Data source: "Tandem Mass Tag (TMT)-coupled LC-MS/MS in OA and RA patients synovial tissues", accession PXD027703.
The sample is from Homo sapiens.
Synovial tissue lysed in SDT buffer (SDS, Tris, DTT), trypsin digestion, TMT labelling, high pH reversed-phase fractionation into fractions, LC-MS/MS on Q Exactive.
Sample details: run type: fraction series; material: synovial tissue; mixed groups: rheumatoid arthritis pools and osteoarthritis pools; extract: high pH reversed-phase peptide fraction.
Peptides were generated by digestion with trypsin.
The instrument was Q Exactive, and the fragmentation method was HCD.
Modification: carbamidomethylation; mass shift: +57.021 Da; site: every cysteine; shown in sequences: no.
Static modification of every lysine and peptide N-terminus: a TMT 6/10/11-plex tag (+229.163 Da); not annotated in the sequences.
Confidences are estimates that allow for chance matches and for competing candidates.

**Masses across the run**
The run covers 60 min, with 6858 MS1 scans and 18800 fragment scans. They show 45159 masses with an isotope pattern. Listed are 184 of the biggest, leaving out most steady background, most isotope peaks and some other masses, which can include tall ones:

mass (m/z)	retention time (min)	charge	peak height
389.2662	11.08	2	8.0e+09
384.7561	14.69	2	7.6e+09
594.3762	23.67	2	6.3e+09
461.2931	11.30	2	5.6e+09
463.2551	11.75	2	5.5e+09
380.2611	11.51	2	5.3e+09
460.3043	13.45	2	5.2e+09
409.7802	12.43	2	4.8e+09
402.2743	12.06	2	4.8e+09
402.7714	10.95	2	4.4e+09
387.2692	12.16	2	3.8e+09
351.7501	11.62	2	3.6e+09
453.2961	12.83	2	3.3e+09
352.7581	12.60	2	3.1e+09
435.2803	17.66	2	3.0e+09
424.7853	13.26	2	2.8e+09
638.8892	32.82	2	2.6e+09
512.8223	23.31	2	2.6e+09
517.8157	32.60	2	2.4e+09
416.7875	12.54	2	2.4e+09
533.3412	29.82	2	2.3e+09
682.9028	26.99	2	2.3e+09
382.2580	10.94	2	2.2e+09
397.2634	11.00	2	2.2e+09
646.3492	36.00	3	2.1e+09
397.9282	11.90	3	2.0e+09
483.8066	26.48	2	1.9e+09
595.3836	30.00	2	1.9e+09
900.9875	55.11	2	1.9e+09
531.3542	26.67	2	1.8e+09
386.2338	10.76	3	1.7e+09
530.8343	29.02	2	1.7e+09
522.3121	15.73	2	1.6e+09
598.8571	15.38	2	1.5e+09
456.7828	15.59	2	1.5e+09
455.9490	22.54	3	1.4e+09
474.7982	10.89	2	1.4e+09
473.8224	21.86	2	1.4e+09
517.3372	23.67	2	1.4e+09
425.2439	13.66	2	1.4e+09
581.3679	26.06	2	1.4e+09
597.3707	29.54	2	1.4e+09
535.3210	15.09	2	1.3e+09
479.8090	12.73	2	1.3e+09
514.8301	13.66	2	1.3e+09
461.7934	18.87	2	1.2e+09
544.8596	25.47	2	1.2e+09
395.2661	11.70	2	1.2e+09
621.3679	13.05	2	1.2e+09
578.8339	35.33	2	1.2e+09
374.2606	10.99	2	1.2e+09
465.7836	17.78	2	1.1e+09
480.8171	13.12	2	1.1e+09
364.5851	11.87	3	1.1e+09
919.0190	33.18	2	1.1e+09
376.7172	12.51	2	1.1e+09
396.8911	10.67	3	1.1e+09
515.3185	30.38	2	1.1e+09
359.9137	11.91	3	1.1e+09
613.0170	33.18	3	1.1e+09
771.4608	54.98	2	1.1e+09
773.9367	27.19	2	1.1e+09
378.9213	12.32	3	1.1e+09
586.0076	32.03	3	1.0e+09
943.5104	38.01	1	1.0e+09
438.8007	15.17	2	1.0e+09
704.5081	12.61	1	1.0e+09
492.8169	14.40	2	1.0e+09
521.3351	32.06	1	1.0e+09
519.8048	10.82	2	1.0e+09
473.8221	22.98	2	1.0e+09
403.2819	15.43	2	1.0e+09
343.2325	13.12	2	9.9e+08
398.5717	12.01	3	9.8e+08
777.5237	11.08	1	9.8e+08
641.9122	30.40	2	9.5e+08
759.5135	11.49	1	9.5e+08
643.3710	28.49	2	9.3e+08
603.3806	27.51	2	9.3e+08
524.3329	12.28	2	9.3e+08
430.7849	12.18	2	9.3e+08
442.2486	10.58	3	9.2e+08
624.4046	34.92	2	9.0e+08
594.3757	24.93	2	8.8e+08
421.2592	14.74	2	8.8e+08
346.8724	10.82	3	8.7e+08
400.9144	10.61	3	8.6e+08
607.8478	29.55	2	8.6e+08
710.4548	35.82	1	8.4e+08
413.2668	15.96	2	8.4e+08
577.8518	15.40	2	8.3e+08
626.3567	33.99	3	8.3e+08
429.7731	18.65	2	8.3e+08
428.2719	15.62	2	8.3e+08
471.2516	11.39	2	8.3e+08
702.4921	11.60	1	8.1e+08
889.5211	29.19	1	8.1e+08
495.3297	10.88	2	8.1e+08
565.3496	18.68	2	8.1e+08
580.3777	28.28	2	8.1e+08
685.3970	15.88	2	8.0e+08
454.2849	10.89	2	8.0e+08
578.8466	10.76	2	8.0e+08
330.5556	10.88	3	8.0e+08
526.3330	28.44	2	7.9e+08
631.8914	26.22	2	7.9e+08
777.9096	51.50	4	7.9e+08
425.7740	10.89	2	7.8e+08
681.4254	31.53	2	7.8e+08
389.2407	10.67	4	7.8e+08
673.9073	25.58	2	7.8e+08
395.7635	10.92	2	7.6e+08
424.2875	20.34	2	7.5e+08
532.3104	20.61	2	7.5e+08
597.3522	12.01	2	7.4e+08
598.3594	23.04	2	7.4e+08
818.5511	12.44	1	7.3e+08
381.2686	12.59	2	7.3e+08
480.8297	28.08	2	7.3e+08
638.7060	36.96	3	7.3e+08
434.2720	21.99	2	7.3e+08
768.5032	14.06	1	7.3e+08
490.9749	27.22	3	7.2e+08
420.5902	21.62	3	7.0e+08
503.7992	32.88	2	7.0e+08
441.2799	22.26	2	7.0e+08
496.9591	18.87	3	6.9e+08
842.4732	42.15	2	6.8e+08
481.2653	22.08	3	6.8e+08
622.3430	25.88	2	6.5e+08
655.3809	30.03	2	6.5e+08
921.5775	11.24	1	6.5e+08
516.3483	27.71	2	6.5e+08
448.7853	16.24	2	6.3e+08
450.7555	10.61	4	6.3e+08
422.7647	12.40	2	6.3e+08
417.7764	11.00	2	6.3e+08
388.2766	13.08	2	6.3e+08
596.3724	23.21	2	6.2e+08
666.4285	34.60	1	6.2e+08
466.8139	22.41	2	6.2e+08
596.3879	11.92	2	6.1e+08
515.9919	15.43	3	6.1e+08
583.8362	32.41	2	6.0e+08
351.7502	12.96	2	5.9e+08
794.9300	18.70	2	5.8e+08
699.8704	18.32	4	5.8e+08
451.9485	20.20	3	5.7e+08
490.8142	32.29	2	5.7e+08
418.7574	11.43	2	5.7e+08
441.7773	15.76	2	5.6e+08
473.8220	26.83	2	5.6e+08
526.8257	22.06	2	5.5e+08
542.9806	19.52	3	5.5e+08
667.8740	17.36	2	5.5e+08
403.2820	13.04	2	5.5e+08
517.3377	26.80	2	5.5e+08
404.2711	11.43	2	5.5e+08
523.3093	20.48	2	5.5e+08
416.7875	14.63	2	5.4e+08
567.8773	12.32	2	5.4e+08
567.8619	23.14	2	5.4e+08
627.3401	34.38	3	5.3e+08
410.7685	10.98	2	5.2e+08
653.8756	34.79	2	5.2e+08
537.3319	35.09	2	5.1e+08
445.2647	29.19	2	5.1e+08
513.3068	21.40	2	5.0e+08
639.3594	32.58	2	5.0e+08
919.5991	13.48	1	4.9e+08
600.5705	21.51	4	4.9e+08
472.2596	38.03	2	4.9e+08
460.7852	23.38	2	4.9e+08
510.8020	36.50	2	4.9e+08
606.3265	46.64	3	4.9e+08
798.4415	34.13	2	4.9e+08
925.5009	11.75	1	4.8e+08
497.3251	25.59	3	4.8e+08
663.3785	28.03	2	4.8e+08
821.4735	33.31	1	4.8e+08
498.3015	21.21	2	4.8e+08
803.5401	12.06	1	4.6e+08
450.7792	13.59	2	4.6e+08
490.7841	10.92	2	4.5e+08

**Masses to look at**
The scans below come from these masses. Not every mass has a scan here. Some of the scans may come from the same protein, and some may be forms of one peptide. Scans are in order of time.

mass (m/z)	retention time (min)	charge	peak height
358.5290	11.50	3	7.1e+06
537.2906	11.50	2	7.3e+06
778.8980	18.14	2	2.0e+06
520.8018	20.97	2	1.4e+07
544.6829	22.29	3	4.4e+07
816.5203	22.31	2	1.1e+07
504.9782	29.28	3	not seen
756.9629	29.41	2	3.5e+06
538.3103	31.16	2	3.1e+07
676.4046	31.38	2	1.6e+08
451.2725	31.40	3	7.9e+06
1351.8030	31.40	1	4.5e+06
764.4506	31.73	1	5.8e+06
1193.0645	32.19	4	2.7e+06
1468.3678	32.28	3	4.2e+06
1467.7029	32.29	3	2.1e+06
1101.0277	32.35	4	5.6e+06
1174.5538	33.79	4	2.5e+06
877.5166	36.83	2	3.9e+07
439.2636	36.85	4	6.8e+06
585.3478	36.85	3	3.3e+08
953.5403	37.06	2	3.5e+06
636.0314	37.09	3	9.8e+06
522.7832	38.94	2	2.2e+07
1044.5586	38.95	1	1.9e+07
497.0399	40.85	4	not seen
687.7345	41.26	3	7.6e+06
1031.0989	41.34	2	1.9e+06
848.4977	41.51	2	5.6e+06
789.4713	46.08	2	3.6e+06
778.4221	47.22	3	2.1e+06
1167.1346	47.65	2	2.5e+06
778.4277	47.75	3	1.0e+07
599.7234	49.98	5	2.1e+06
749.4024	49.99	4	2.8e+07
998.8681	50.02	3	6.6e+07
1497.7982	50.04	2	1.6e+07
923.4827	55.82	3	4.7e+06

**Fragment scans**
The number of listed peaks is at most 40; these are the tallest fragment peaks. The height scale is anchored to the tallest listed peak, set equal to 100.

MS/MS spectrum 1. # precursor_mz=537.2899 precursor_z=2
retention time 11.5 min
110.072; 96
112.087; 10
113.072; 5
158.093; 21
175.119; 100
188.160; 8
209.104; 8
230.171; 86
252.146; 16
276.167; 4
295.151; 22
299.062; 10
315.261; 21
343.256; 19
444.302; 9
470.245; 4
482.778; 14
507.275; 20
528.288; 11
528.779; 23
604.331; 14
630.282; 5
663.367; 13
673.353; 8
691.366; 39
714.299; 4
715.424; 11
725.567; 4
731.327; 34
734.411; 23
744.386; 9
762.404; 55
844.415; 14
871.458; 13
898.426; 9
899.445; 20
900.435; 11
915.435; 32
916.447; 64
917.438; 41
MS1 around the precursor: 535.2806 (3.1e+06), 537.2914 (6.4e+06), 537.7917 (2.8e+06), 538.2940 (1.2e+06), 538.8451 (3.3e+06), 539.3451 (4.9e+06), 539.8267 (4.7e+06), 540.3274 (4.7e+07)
Possible identities: {"ITCSAHR": "99%"}
From: Scavenger receptor cysteine-rich type 1 protein M130 (CD163, Q86VB7)
Assigned peaks: 175.12 is y1; 470.25 is y4; 630.28 is y5; 731.33 is y6; 343.26 is b1; 444.30 is b2; 604.33 is b3; 691.37 is b4; 762.40 is b5; 158.09 is y1-NH3; 295.15 is y2-NH3; 714.30 is y6-NH3; 673.35 is b4-H2O; 744.39 is b5-H2O; 315.26 is a1; 663.37 is a4; 734.41 is a5; 528.29 is p-H2O²⁺; 528.78 is p-NH3²⁺; 209.10 is int(AH); 110.07 is imm(H); 112.09 is imm(R-NH3); 230.17 is whole tag

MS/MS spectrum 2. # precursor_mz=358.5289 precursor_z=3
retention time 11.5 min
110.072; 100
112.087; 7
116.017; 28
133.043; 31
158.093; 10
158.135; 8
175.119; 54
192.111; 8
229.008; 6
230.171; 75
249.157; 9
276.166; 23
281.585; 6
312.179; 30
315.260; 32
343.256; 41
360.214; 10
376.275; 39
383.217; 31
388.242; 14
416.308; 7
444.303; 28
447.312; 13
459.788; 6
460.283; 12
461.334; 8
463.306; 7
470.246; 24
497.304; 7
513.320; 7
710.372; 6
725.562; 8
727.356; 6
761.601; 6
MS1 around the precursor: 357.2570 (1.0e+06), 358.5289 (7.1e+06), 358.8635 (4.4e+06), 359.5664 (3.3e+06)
Same neutral mass as scan 1, at another charge and at about the same time. Shared peaks include that scan's b1, b2, y1 and y4.
Possible identities: {"ITCSAHR": "99%"}
From: Scavenger receptor cysteine-rich type 1 protein M130 (CD163, Q86VB7)
Assigned peaks: 175.12 is y1; 312.18 is y2; 383.22 is y3; 192.11 is y3²⁺; 470.25 is y4; 343.26 is b1; 444.30 is b2; 158.09 is y1-NH3; 315.26 is a1; 416.31 is a2; 110.07 is imm(H); 112.09 is imm(R-NH3); 133.04 is imm(C(cam)); 230.17 is whole tag

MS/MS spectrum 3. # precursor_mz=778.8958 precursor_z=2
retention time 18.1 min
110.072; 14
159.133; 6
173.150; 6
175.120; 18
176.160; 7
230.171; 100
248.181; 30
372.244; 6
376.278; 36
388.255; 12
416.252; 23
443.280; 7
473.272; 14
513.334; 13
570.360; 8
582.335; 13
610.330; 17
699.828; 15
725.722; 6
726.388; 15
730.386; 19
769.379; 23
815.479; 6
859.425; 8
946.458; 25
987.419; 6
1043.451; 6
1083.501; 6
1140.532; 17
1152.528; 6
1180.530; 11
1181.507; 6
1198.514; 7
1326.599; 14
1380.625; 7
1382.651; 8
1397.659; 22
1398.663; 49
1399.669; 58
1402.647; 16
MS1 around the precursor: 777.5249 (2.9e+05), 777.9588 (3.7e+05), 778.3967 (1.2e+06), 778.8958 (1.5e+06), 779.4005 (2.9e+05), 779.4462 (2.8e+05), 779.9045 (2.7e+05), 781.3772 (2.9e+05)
Possible identities: {"WGHSECGHK isolated at M+1": "99%"}
From: Scavenger receptor cysteine-rich type 1 protein M130 (CD163, Q86VB7)
Assigned peaks: 376.28 is y1; 513.33 is y2; 570.36 is y3; 730.39 is y4; 859.43 is y5; 946.46 is y6; 1083.50 is y7; 1140.53 is y8; 416.25 is b1; 473.27 is b2; 610.33 is b3; 1043.45 is b7; 1180.53 is b8; 388.26 is a1; 582.34 is a3; 769.38 is p-H2O²⁺; 110.07 is imm(H); 230.17 is whole tag

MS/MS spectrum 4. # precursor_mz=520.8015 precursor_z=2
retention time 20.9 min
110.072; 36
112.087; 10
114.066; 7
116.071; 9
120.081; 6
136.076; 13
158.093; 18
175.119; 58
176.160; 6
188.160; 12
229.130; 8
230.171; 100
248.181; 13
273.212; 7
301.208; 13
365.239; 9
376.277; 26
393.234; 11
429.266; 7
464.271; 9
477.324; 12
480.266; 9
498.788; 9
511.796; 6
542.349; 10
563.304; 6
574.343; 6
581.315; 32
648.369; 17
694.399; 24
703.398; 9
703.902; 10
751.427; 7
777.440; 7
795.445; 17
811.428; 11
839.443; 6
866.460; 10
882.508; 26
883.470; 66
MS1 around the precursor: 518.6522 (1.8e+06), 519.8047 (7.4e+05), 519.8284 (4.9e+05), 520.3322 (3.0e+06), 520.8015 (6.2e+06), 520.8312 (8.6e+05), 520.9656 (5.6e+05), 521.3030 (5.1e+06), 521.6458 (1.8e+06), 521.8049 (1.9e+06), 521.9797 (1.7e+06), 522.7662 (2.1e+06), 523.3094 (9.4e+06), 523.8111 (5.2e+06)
Possible identities: {"YSTLTAR": "99%"}
From: LIM and cysteine-rich domains protein 1 (LMCD1, Q9NZU5)
Assigned peaks: 175.12 is y1; 648.37 is y6; 393.23 is b1; 480.27 is b2; 581.32 is b3; 694.40 is b4; 795.45 is b5; 158.09 is y1-NH3; 229.13 is y2-NH3; 563.30 is b3-H2O; 777.44 is b5-H2O; 365.24 is a1; 511.80 is p-H2O²⁺; 112.09 is imm(R-NH3); 136.08 is imm(Y); 230.17 is whole tag

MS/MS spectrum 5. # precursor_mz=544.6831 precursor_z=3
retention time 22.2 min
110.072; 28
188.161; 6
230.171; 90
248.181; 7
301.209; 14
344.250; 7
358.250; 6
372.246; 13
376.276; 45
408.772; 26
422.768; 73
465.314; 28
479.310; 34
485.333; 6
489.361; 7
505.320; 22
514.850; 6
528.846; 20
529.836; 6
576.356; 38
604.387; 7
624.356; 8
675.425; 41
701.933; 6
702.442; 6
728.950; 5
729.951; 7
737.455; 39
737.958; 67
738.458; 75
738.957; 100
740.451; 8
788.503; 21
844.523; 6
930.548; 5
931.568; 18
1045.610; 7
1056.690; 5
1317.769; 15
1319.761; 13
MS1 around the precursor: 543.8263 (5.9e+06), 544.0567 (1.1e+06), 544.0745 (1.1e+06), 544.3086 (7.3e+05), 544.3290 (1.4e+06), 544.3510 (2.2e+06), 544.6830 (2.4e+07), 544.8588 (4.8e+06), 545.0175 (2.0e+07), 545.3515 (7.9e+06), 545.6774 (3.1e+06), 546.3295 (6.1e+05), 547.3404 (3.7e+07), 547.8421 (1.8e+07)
Possible identities: {"KQEIVAEK": "99%"}
From: Coronin-1C (CORO1C, Q9ULV4)
Assigned peaks: 376.28 is y1; 505.32 is y2; 576.36 is y3; 675.43 is y4; 788.50 is y5; 1045.61 is y7; 358.25 is b2²⁺; 844.52 is b3; 422.77 is b3²⁺; 479.31 is b4²⁺; 1056.69 is b5; 528.85 is b5²⁺; 230.17 is whole tag

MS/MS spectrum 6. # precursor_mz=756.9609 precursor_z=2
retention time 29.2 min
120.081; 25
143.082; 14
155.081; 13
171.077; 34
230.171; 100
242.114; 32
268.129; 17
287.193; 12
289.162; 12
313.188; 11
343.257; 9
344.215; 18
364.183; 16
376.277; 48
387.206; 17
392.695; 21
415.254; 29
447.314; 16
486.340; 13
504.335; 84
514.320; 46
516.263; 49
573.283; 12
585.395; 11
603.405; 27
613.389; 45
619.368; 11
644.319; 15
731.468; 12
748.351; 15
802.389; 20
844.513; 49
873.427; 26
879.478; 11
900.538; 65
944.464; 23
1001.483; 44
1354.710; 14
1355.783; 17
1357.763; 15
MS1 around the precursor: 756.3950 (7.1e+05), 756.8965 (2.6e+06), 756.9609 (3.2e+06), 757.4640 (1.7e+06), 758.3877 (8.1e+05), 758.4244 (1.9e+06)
Possible identities: {"GQVVPALNEK": "99%"}
From: Carboxypeptidase N subunit 2 (CPN2, P22792)
Assigned peaks: 376.28 is y1; 619.37 is y3; 900.54 is y6; 287.19 is b1; 415.25 is b2; 514.32 is b3; 613.39 is b4; 585.40 is a4; 230.17 is whole tag

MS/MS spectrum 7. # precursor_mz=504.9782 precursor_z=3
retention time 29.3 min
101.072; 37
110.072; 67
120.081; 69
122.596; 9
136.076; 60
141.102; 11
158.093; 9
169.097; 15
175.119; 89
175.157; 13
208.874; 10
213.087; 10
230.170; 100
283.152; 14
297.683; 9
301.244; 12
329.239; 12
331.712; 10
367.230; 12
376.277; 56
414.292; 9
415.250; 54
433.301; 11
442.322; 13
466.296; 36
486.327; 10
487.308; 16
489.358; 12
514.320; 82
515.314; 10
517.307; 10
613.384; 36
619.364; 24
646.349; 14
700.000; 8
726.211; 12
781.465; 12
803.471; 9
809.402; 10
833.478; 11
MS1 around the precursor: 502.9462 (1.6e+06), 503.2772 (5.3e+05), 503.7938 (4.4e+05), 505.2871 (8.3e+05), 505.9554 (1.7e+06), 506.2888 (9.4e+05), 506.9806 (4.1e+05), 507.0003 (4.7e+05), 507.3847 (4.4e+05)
The same neutral mass as scan 6, in a different charge state and at about the same time. Shared peaks include that scan's b2, b3, b4, y1 and y3.
Possible identities: {"GQVVPALNEK": "99%"}
From: Carboxypeptidase N subunit 2 (CPN2, P22792)
Assigned peaks: 376.28 is y1; 619.36 is y3; 803.47 is y5; 415.25 is b2; 514.32 is b3; 613.38 is b4; 781.47 is b6; 487.31 is y2-H2O; 486.33 is a3; 101.07 is imm(Q); 230.17 is whole tag

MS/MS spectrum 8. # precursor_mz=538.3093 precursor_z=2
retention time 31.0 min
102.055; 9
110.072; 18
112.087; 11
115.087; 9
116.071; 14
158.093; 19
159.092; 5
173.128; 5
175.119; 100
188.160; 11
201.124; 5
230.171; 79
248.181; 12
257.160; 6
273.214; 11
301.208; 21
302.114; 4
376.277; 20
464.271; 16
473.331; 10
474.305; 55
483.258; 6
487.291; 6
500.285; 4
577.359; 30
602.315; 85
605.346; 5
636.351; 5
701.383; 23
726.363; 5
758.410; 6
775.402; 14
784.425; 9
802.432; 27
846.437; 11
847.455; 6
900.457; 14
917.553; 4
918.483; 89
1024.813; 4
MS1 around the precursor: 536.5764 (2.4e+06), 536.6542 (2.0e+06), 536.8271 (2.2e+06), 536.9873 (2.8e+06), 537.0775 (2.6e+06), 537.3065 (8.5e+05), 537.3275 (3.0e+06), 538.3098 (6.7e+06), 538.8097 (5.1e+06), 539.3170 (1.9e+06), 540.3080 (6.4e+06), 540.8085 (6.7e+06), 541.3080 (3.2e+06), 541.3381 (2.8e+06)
Possible identities: {"AWDVTVR": "99%"}
From: Glycogen phosphorylase, muscle form (PYGM, P11217)
Assigned peaks: 175.12 is y1; 474.31 is y4; 301.21 is b1; 487.29 is b2; 602.32 is b3; 701.38 is b4; 802.43 is b5; 158.09 is y1-NH3; 257.16 is y2-NH3; 784.43 is b5-H2O; 273.21 is a1; 173.13 is int(VT-CO); 201.12 is int(VT); 302.11 is int(WD); 112.09 is imm(R-NH3); 159.09 is imm(W); 230.17 is whole tag

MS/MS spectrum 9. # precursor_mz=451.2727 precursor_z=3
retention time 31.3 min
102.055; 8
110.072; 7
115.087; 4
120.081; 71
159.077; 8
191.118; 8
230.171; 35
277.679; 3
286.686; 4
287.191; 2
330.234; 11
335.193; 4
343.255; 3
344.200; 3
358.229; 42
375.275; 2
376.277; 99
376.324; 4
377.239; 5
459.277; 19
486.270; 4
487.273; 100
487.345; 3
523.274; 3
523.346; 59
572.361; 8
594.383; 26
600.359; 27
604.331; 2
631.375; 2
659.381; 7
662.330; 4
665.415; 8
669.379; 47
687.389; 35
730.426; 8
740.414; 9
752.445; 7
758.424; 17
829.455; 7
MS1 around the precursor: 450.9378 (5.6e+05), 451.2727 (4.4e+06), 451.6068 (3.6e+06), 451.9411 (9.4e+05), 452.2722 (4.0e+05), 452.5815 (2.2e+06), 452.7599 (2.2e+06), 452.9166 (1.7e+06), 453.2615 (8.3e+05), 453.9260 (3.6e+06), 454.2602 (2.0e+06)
Possible identities: {"QEISAAFK": "99%"}
From: Annexin A5 (ANXA5, P08758)
Assigned peaks: 376.28 is y1; 523.35 is y2; 594.38 is y3; 665.42 is y4; 752.45 is y5; 358.23 is b1; 487.27 is b2; 600.36 is b3; 687.39 is b4; 758.42 is b5; 829.46 is b6; 669.38 is b4-H2O; 740.41 is b5-H2O; 330.23 is a1; 459.28 is a2; 572.36 is a3; 159.08 is int(SA); 102.06 is imm(E); 120.08 is imm(F); 230.17 is whole tag

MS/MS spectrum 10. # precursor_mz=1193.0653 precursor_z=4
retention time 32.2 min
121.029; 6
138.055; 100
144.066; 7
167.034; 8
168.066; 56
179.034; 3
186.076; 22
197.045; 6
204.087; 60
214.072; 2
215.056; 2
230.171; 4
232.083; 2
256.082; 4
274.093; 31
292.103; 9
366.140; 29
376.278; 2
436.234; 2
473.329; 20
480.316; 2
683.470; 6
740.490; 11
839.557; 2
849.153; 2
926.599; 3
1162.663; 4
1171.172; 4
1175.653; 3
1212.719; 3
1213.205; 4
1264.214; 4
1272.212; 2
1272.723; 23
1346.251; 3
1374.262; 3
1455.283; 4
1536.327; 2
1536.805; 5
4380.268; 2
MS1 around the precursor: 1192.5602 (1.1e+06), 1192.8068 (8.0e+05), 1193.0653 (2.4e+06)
Possible identities: {"LHINHNNLTESVGPLPK plus an N-glycan near 2426 Da; its composition is open, taking the precursor as the M+2 isotope peak": "90%"}
From: Lumican (LUM, P51884)
Assigned peaks: 376.28 is y1; 473.33 is y2; 683.47 is y4; 740.49 is y5; 839.56 is y6; 926.60 is y7; 480.32 is b2; 138.06 is HexNAc fragment; 144.07 is HexNAc fragment; 168.07 is HexNAc-2H2O; 186.08 is HexNAc-H2O; 204.09 is HexNAc; 366.14 is HexHexNAc; 1171.17 is Y0²⁺; 1272.72 is Y1²⁺; 1374.26 is Y2²⁺; 1455.28 is Y3²⁺; 1536.33 is Y4²⁺; 230.17 is whole tag

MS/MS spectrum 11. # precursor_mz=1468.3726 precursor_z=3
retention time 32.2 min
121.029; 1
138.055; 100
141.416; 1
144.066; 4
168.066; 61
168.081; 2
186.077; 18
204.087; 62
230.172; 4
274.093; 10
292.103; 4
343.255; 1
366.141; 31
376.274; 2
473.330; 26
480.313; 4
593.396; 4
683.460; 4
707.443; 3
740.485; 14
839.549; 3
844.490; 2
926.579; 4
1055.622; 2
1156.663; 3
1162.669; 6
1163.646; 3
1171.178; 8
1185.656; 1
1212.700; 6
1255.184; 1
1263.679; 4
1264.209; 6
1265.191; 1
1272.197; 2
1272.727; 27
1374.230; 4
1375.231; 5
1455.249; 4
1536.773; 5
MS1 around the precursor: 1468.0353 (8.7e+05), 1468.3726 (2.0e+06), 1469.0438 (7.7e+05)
Possible identities: {"LHINHNNLTESVGPLPK, glycosylated (about 2061 Da of glycan, composition uncertain), taking the precursor as the M+1 isotope peak": "90%"}
From: Lumican (LUM, P51884)
Assigned peaks: 376.27 is y1; 473.33 is y2; 683.46 is y4; 740.49 is y5; 839.55 is y6; 926.58 is y7; 1055.62 is y8; 1156.66 is y9; 343.26 is b1; 480.31 is b2; 593.40 is b3; 707.44 is b4; 844.49 is b5; 1185.66 is b8; 138.06 is HexNAc fragment; 144.07 is HexNAc fragment; 168.07 is HexNAc-2H2O; 186.08 is HexNAc-H2O; 204.09 is HexNAc; 366.14 is HexHexNAc; 1171.18 is Y0²⁺; 1272.73 is Y1²⁺; 1374.23 is Y2²⁺

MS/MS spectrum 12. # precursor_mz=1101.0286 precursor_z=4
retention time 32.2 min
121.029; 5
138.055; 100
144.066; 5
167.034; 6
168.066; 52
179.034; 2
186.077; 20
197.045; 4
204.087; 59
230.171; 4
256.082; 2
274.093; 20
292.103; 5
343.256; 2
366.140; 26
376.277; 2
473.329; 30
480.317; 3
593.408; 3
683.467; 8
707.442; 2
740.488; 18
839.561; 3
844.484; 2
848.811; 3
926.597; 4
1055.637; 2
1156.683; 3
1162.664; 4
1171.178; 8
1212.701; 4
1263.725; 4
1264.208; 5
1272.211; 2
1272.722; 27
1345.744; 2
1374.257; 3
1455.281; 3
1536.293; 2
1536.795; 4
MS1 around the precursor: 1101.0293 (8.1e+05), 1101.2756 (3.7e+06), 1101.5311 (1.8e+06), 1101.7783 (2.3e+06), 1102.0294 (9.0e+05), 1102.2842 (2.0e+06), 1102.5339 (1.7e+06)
Possible identities: {"LHINHNN[Glycan:HexNAc4Hex5Fuc1NeuAc1]LTESVGPLPK": "90%"}
From: Lumican (LUM, P51884)
Assigned peaks: 376.28 is y1; 473.33 is y2; 683.47 is y4; 740.49 is y5; 839.56 is y6; 926.60 is y7; 1055.64 is y8; 1156.68 is y9; 343.26 is b1; 480.32 is b2; 593.41 is b3; 707.44 is b4; 138.06 is HexNAc fragment; 144.07 is HexNAc fragment; 168.07 is HexNAc-2H2O; 186.08 is HexNAc-H2O; 204.09 is HexNAc; 274.09 is NeuAc-H2O; 292.10 is NeuAc; 366.14 is HexHexNAc; 848.81 is Y1³⁺; 1171.18 is Y0²⁺; 1272.72 is Y1²⁺; 1345.74 is Y1+Fuc²⁺; 1374.26 is Y2²⁺; 1455.28 is Y3²⁺; 1536.29 is Y4²⁺; 230.17 is whole tag; 1536.80 is Y4²⁺ iso1

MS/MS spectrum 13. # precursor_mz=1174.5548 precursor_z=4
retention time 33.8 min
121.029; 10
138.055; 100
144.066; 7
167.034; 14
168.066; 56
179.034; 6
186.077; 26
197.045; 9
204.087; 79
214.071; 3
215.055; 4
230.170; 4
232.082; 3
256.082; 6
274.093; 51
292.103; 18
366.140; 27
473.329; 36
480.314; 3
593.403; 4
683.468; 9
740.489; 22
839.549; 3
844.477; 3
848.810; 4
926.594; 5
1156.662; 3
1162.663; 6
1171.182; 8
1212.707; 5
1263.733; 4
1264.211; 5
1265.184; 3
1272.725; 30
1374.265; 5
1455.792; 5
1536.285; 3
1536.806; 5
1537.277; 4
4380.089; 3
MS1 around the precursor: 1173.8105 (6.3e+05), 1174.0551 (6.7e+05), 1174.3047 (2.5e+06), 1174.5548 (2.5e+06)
Possible identities: {"LHINHNNLTESVGPLPK carrying about 2353 Da of N-glycan of unsettled composition, taking the precursor as the M+1 isotope peak": "90%"}
From: Lumican (LUM, P51884)
Assigned peaks: 473.33 is y2; 683.47 is y4; 740.49 is y5; 839.55 is y6; 926.59 is y7; 1156.66 is y9; 480.31 is b2; 593.40 is b3; 138.06 is HexNAc fragment; 144.07 is HexNAc fragment; 168.07 is HexNAc-2H2O; 186.08 is HexNAc-H2O; 204.09 is HexNAc; 366.14 is HexHexNAc; 848.81 is Y1³⁺; 1171.18 is Y0²⁺; 1272.73 is Y1²⁺; 1374.27 is Y2²⁺; 1536.29 is Y4²⁺; 230.17 is whole tag

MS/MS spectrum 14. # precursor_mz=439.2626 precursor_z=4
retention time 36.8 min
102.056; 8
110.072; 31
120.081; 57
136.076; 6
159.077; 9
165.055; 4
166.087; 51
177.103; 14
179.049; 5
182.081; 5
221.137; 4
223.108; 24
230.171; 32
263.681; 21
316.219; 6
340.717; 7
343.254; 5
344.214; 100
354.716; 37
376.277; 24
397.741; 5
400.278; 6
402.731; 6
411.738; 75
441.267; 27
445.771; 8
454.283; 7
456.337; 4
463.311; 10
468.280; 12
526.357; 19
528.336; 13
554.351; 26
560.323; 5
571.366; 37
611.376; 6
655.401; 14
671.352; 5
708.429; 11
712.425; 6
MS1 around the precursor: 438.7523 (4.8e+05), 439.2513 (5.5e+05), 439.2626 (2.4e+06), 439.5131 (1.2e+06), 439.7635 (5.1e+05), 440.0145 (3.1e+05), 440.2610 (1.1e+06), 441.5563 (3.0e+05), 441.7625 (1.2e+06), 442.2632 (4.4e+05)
Possible identities: {"ILDHNLLENSK": "99%"}
From: Lumican (LUM, P51884)
Assigned peaks: 376.28 is y1; 463.31 is y2; 343.25 is b1; 456.34 is b2; 571.37 is b3; 708.43 is b4; 354.72 is b4²⁺; 411.74 is b5²⁺; 468.28 is b6²⁺; 560.32 is y3-NH3; 402.73 is b5-H2O²⁺; 102.06 is imm(E); 110.07 is imm(H); 230.17 is whole tag

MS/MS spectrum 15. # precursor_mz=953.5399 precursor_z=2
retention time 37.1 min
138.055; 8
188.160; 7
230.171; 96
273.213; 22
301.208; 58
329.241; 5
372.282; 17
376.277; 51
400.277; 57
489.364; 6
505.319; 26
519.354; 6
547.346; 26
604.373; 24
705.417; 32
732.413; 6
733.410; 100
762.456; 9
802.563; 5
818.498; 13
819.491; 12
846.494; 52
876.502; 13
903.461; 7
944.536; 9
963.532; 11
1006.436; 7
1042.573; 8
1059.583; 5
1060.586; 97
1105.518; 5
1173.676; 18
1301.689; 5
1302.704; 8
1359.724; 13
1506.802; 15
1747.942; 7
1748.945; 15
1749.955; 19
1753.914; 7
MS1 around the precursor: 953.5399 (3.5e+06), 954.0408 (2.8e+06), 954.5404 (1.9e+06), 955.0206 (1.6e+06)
Possible identities: {"AVFGELPSGGGTVEK": "99%"}
From: Galactose mutarotase (GALM, Q96C23)
Assigned peaks: 376.28 is y1; 505.32 is y2; 762.46 is y5; 876.50 is y7; 963.53 is y8; 1060.59 is y9; 1173.68 is y10; 1359.72 is y12; 1506.80 is y13; 301.21 is b1; 400.28 is b2; 547.35 is b3; 604.37 is b4; 733.41 is b5; 846.49 is b6; 1302.70 is b12; 1042.57 is y9-H2O; 273.21 is a1; 372.28 is a2; 519.35 is a3; 705.42 is a5; 818.50 is a6; 944.54 is p-H2O²⁺; 230.17 is whole tag

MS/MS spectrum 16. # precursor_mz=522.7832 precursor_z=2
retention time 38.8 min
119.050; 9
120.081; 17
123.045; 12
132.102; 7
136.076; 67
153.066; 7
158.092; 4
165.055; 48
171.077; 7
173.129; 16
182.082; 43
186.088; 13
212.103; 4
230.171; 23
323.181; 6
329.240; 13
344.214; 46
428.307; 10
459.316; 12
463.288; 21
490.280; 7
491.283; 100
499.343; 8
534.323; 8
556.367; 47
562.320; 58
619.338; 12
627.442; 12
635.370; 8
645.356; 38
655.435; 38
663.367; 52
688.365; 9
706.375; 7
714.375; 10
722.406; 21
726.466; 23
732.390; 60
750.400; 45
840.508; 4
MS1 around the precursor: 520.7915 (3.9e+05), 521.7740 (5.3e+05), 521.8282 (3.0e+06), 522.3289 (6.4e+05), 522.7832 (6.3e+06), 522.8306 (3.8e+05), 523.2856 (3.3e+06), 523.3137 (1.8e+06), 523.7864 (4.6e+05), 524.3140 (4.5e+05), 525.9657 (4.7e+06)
Possible identities: {"NFATSLY": "99%"}
From: Annexin A5 (ANXA5, P08758)
Assigned peaks: 182.08 is y1; 344.21 is b1; 491.28 is b2; 562.32 is b3; 663.37 is b4; 750.40 is b5; 645.36 is b4-H2O; 732.39 is b5-H2O; 463.29 is a2; 534.32 is a3; 635.37 is a4; 722.41 is a5; 120.08 is imm(F); 136.08 is imm(Y); 230.17 is whole tag

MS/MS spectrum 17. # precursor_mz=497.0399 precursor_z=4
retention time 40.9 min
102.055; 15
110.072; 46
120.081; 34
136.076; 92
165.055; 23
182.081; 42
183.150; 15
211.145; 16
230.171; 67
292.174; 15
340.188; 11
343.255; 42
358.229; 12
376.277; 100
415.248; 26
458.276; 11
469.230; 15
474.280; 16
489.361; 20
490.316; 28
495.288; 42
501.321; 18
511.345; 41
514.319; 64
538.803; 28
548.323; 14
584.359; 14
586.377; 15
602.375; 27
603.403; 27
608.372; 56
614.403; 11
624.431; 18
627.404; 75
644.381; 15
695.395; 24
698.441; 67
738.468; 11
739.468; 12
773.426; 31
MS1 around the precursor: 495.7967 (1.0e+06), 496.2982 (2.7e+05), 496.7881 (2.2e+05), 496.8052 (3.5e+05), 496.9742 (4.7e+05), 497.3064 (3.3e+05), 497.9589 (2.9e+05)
Possible identities: {"QHIPLEEYAANLK isolated at M+1": "99%"}
From: Isoamyl acetate-hydrolyzing esterase 1 homolog (IAH1, Q2TAA2)
Assigned peaks: 376.28 is y1; 489.36 is y2; 603.40 is y3; 358.23 is b1; 495.29 is b2; 608.37 is b3; 474.28 is b6²⁺; 538.80 is b7²⁺; 586.38 is y3-NH3; 340.19 is int(PLE); 469.23 is int(PLEE); 102.06 is imm(E); 110.07 is imm(H); 136.08 is imm(Y); 230.17 is whole tag

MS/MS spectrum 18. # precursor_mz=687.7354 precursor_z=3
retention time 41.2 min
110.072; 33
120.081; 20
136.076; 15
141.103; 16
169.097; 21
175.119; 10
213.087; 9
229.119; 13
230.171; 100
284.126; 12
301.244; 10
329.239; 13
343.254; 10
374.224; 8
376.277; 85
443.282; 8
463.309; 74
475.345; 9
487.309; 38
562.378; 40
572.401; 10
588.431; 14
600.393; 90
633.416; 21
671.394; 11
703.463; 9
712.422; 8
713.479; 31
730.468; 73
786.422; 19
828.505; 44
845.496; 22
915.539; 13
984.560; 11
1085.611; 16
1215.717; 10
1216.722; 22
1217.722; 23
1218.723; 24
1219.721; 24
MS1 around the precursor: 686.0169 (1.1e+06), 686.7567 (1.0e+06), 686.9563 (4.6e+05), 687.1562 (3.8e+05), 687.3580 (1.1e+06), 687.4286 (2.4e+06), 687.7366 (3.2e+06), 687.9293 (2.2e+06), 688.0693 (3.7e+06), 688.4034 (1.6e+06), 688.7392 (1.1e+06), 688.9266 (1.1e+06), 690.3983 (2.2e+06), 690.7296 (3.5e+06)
Possible identities: {"GSLLIDSSTIDPAVSK": "99%"}
From: 3-hydroxyisobutyrate dehydrogenase, mitochondrial (HIBADH, P31937)
Assigned peaks: 376.28 is y1; 463.31 is y2; 562.38 is y3; 633.42 is y4; 730.47 is y5; 845.50 is y6; 374.22 is b2; 487.31 is b3; 600.39 is b4; 713.48 is b5; 828.51 is b6; 915.54 is b7; 984.56 is b8-H2O; 1085.61 is b9-H2O; 572.40 is a4; 141.10 is int(PA-CO); 169.10 is int(PA); 213.09 is int(DP); 229.12 is int(ID); 284.13 is int(DPA); 230.17 is whole tag

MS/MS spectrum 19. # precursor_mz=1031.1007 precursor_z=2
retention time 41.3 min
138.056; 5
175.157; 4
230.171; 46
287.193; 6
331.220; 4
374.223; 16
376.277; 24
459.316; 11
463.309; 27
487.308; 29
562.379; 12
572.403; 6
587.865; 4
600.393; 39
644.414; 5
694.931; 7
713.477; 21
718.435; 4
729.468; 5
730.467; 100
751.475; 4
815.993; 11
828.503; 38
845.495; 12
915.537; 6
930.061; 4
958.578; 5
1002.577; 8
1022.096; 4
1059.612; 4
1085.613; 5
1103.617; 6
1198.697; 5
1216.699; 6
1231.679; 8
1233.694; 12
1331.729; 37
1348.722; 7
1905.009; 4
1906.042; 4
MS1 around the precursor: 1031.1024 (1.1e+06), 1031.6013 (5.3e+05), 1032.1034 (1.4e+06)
Same neutral mass as scan 18, at another charge and at about the same time. Shared peaks include scan 18's b5, b6, b7, y1, y2, y3, y5 and y6.
Possible identities: {"GSLLIDSSTIDPAVSK": "99%"}
From: 3-hydroxyisobutyrate dehydrogenase, mitochondrial (HIBADH, P31937)
Assigned peaks: 376.28 is y1; 463.31 is y2; 562.38 is y3; 730.47 is y5; 845.50 is y6; 958.58 is y7; 1233.69 is y10; 1348.72 is y11; 287.19 is b1; 374.22 is b2; 487.31 is b3; 600.39 is b4; 713.48 is b5; 828.50 is b6; 915.54 is b7; 1002.58 is b8; 1103.62 is b9; 1216.70 is b10; 1331.73 is b11; 1085.61 is b9-H2O; 1198.70 is b10-H2O; 459.32 is a3; 1022.10 is p-H2O²⁺; 230.17 is whole tag

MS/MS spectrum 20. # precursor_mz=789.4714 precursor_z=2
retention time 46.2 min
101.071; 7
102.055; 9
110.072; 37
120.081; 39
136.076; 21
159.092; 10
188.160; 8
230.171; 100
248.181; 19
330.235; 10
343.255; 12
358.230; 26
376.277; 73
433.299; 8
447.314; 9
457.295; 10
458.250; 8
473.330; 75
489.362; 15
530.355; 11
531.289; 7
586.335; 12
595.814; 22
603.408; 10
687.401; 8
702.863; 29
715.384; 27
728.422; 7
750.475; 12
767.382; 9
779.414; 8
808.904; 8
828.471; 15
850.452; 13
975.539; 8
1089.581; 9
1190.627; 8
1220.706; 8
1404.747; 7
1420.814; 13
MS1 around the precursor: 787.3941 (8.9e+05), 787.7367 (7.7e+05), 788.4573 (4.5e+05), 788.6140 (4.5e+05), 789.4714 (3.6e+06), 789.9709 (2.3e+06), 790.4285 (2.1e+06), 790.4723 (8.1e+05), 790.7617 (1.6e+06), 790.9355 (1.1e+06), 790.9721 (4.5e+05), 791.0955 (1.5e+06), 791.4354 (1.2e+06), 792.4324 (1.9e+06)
Possible identities: {"QVEEIFNLK": "99%"}
From: General transcription factor II-I (GTF2I, P78347)
Assigned peaks: 376.28 is y1; 489.36 is y2; 603.41 is y3; 750.48 is y4; 1220.71 is y8; 358.23 is b1; 457.30 is b2; 586.34 is b3; 715.38 is b4; 828.47 is b5; 975.54 is b6; 1089.58 is b7; 330.24 is a1; 101.07 is imm(Q); 102.06 is imm(E); 120.08 is imm(F); 230.17 is whole tag

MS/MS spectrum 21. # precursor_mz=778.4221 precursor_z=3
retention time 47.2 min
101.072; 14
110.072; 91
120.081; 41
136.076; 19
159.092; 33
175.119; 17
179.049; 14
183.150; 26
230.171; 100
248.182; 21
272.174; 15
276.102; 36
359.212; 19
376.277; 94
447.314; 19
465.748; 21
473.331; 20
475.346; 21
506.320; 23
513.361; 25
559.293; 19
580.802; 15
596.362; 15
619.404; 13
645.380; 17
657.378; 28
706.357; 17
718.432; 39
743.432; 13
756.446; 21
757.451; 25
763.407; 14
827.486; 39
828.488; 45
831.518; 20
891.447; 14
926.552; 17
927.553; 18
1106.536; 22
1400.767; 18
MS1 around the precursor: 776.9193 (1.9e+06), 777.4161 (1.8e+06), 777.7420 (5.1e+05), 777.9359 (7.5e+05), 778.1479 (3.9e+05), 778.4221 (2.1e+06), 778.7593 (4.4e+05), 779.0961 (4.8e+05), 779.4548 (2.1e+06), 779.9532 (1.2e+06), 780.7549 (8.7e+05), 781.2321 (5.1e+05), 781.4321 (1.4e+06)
Possible identities: {"EAEFGQGTGPIWLNEVK": "99%"}
From: Scavenger receptor cysteine-rich type 1 protein M130 (CD163, Q86VB7)
Assigned peaks: 376.28 is y1; 475.35 is y2; 718.43 is y4; 831.52 is y5; 359.21 is b1; 559.29 is b3; 706.36 is b4; 891.45 is b6; 1106.54 is b9; 101.07 is imm(Q); 120.08 is imm(F); 159.09 is imm(W); 230.17 is whole tag

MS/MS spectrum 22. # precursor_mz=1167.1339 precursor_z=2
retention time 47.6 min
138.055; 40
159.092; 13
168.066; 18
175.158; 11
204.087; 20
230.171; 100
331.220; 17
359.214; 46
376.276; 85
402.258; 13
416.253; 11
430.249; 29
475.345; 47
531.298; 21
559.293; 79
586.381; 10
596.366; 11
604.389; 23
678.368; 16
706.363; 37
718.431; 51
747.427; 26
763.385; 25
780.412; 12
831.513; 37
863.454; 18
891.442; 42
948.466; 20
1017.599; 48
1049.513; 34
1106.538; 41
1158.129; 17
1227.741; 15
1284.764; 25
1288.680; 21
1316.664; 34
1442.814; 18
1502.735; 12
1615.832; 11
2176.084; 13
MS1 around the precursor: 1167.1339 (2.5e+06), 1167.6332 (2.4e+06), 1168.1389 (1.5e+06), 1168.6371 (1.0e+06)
The same neutral mass as scan 21, at another charge and at about the same time. Shared peaks include that scan's b3, b4, b6, b9, y1, y2, y4 and y5.
Possible identities: {"EAEFGQGTGPIWLNEVK": "99%"}
From: Scavenger receptor cysteine-rich type 1 protein M130 (CD163, Q86VB7)
Assigned peaks: 376.28 is y1; 475.35 is y2; 604.39 is y3; 718.43 is y4; 831.51 is y5; 1017.60 is y6; 1227.74 is y8; 1284.76 is y9; 1442.81 is y11; 359.21 is b1; 430.25 is b2; 559.29 is b3; 706.36 is b4; 763.39 is b5; 891.44 is b6; 948.47 is b7; 1049.51 is b8; 1106.54 is b9; 1316.66 is b11; 1502.74 is b12; 1615.83 is b13; 586.38 is y3-H2O; 331.22 is a1; 402.26 is a2; 531.30 is a3; 678.37 is a4; 1288.68 is a11; 1158.13 is p-H2O²⁺; 159.09 is imm(W); 230.17 is whole tag

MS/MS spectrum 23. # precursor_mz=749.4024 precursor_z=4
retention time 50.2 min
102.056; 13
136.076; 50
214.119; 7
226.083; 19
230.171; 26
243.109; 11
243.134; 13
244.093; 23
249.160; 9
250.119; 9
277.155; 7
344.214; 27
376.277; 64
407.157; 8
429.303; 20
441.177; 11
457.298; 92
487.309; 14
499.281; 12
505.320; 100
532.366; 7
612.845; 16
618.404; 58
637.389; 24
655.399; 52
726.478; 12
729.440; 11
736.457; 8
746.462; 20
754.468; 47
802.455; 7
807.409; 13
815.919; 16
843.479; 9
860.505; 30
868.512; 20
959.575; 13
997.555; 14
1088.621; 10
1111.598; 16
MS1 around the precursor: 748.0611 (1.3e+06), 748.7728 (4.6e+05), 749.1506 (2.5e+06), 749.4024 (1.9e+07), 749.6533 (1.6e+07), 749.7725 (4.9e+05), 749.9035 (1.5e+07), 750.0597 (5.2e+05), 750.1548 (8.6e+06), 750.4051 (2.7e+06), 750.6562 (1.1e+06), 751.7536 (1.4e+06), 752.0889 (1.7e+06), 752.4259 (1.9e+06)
Possible identities: {"NIPTVNENLENYYLEVNQLEK": "99%"}
From: Lumican (LUM, P51884)
Assigned peaks: 376.28 is y1; 505.32 is y2; 618.40 is y3; 746.46 is y4; 860.51 is y5; 959.58 is y6; 1088.62 is y7; 344.21 is b1; 457.30 is b2; 655.40 is b4; 754.47 is b5; 868.51 is b6; 997.56 is b7; 1111.60 is b8; 487.31 is y2-H2O; 729.44 is y4-NH3; 843.48 is y5-NH3; 637.39 is b4-H2O; 736.46 is b5-H2O; 429.30 is a2; 726.48 is a5; 214.12 is int(VN); 226.08 is int(NE-H2O); 243.11 is int(NQ); 243.13 is int(LE); 244.09 is int(NE); 249.16 is int(YL-CO); 277.16 is int(YL); 407.16 is int(ENY); 441.18 is int(NYY); 102.06 is imm(E); 136.08 is imm(Y); 230.17 is whole tag

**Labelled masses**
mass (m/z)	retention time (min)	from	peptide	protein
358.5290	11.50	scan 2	ITCSAHR	CD163
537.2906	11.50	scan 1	ITCSAHR	CD163
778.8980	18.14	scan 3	WGHSECGHK isolated at M+1	CD163
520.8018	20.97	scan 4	YSTLTAR	LMCD1
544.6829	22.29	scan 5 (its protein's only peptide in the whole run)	KQEIVAEK	CORO1C (rests on one peptide)
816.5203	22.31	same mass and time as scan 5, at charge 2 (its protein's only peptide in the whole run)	KQEIVAEK	CORO1C (rests on one peptide)
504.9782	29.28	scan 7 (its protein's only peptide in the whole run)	GQVVPALNEK	CPN2 (rests on one peptide)
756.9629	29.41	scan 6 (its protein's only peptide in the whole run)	GQVVPALNEK	CPN2 (rests on one peptide)
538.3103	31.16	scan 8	AWDVTVR	PYGM
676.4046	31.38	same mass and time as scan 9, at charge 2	QEISAAFK	ANXA5
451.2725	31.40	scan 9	QEISAAFK	ANXA5
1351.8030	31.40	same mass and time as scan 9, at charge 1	QEISAAFK	ANXA5
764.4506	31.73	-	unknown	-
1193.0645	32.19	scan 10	LHINHNNLTESVGPLPK with an N-glycan of about 2426 Da, composition not settled, taking the precursor as the M+2 isotope peak	LUM
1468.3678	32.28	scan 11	LHINHNNLTESVGPLPK, glycosylated (about 2061 Da of glycan, composition uncertain), taking the precursor as the M+1 isotope peak	LUM
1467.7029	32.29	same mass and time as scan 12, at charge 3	LHINHNN[Glycan:HexNAc4Hex5Fuc1NeuAc1]LTESVGPLPK	LUM
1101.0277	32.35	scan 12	LHINHNN[Glycan:HexNAc4Hex5Fuc1NeuAc1]LTESVGPLPK	LUM
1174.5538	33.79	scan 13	LHINHNNLTESVGPLPK with an N-glycan of about 2353 Da, composition not settled, taking the precursor as the M+1 isotope peak	LUM
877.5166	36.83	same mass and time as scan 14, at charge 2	ILDHNLLENSK	LUM
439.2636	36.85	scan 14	ILDHNLLENSK	LUM
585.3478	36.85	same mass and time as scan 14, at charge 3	ILDHNLLENSK	LUM
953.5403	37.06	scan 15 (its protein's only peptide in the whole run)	AVFGELPSGGGTVEK	GALM (rests on one peptide)
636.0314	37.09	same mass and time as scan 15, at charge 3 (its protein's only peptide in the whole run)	AVFGELPSGGGTVEK	GALM (rests on one peptide)
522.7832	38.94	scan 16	NFATSLY	ANXA5
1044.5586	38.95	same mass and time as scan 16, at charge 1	NFATSLY	ANXA5
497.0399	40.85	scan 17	QHIPLEEYAANLK isolated at M+1	IAH1
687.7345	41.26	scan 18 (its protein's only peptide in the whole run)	GSLLIDSSTIDPAVSK	HIBADH (rests on one peptide)
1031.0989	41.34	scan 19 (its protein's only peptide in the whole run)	GSLLIDSSTIDPAVSK	HIBADH (rests on one peptide)
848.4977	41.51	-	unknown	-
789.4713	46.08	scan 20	QVEEIFNLK	GTF2I
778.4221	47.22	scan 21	EAEFGQGTGPIWLNEVK	CD163
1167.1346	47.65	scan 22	EAEFGQGTGPIWLNEVK	CD163
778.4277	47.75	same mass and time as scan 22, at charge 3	EAEFGQGTGPIWLNEVK	CD163
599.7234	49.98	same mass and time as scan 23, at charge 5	NIPTVNENLENYYLEVNQLEK	LUM
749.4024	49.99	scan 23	NIPTVNENLENYYLEVNQLEK	LUM
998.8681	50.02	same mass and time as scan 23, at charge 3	NIPTVNENLENYYLEVNQLEK	LUM
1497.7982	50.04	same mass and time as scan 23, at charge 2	NIPTVNENLENYYLEVNQLEK	LUM
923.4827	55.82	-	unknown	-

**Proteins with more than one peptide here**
- Scans 1, 2, 3, 21 and 22: 3 peptides of Scavenger receptor cysteine-rich type 1 protein M130 (CD163, Q86VB7). These scans cover residues 470-476, 981-997 and 1013-1021 of its 1156 residues.
- Scans 9 and 16: 2 peptides of Annexin A5 (ANXA5, P08758). These scans cover residues 51-58 and 291-297 of its 320 residues.
- Scans 10, 11, 12, 13, 14 and 23: 3 peptides of Lumican (LUM, P51884). These scans cover residues 96-106, 121-137 and 268-288 of its 338 residues.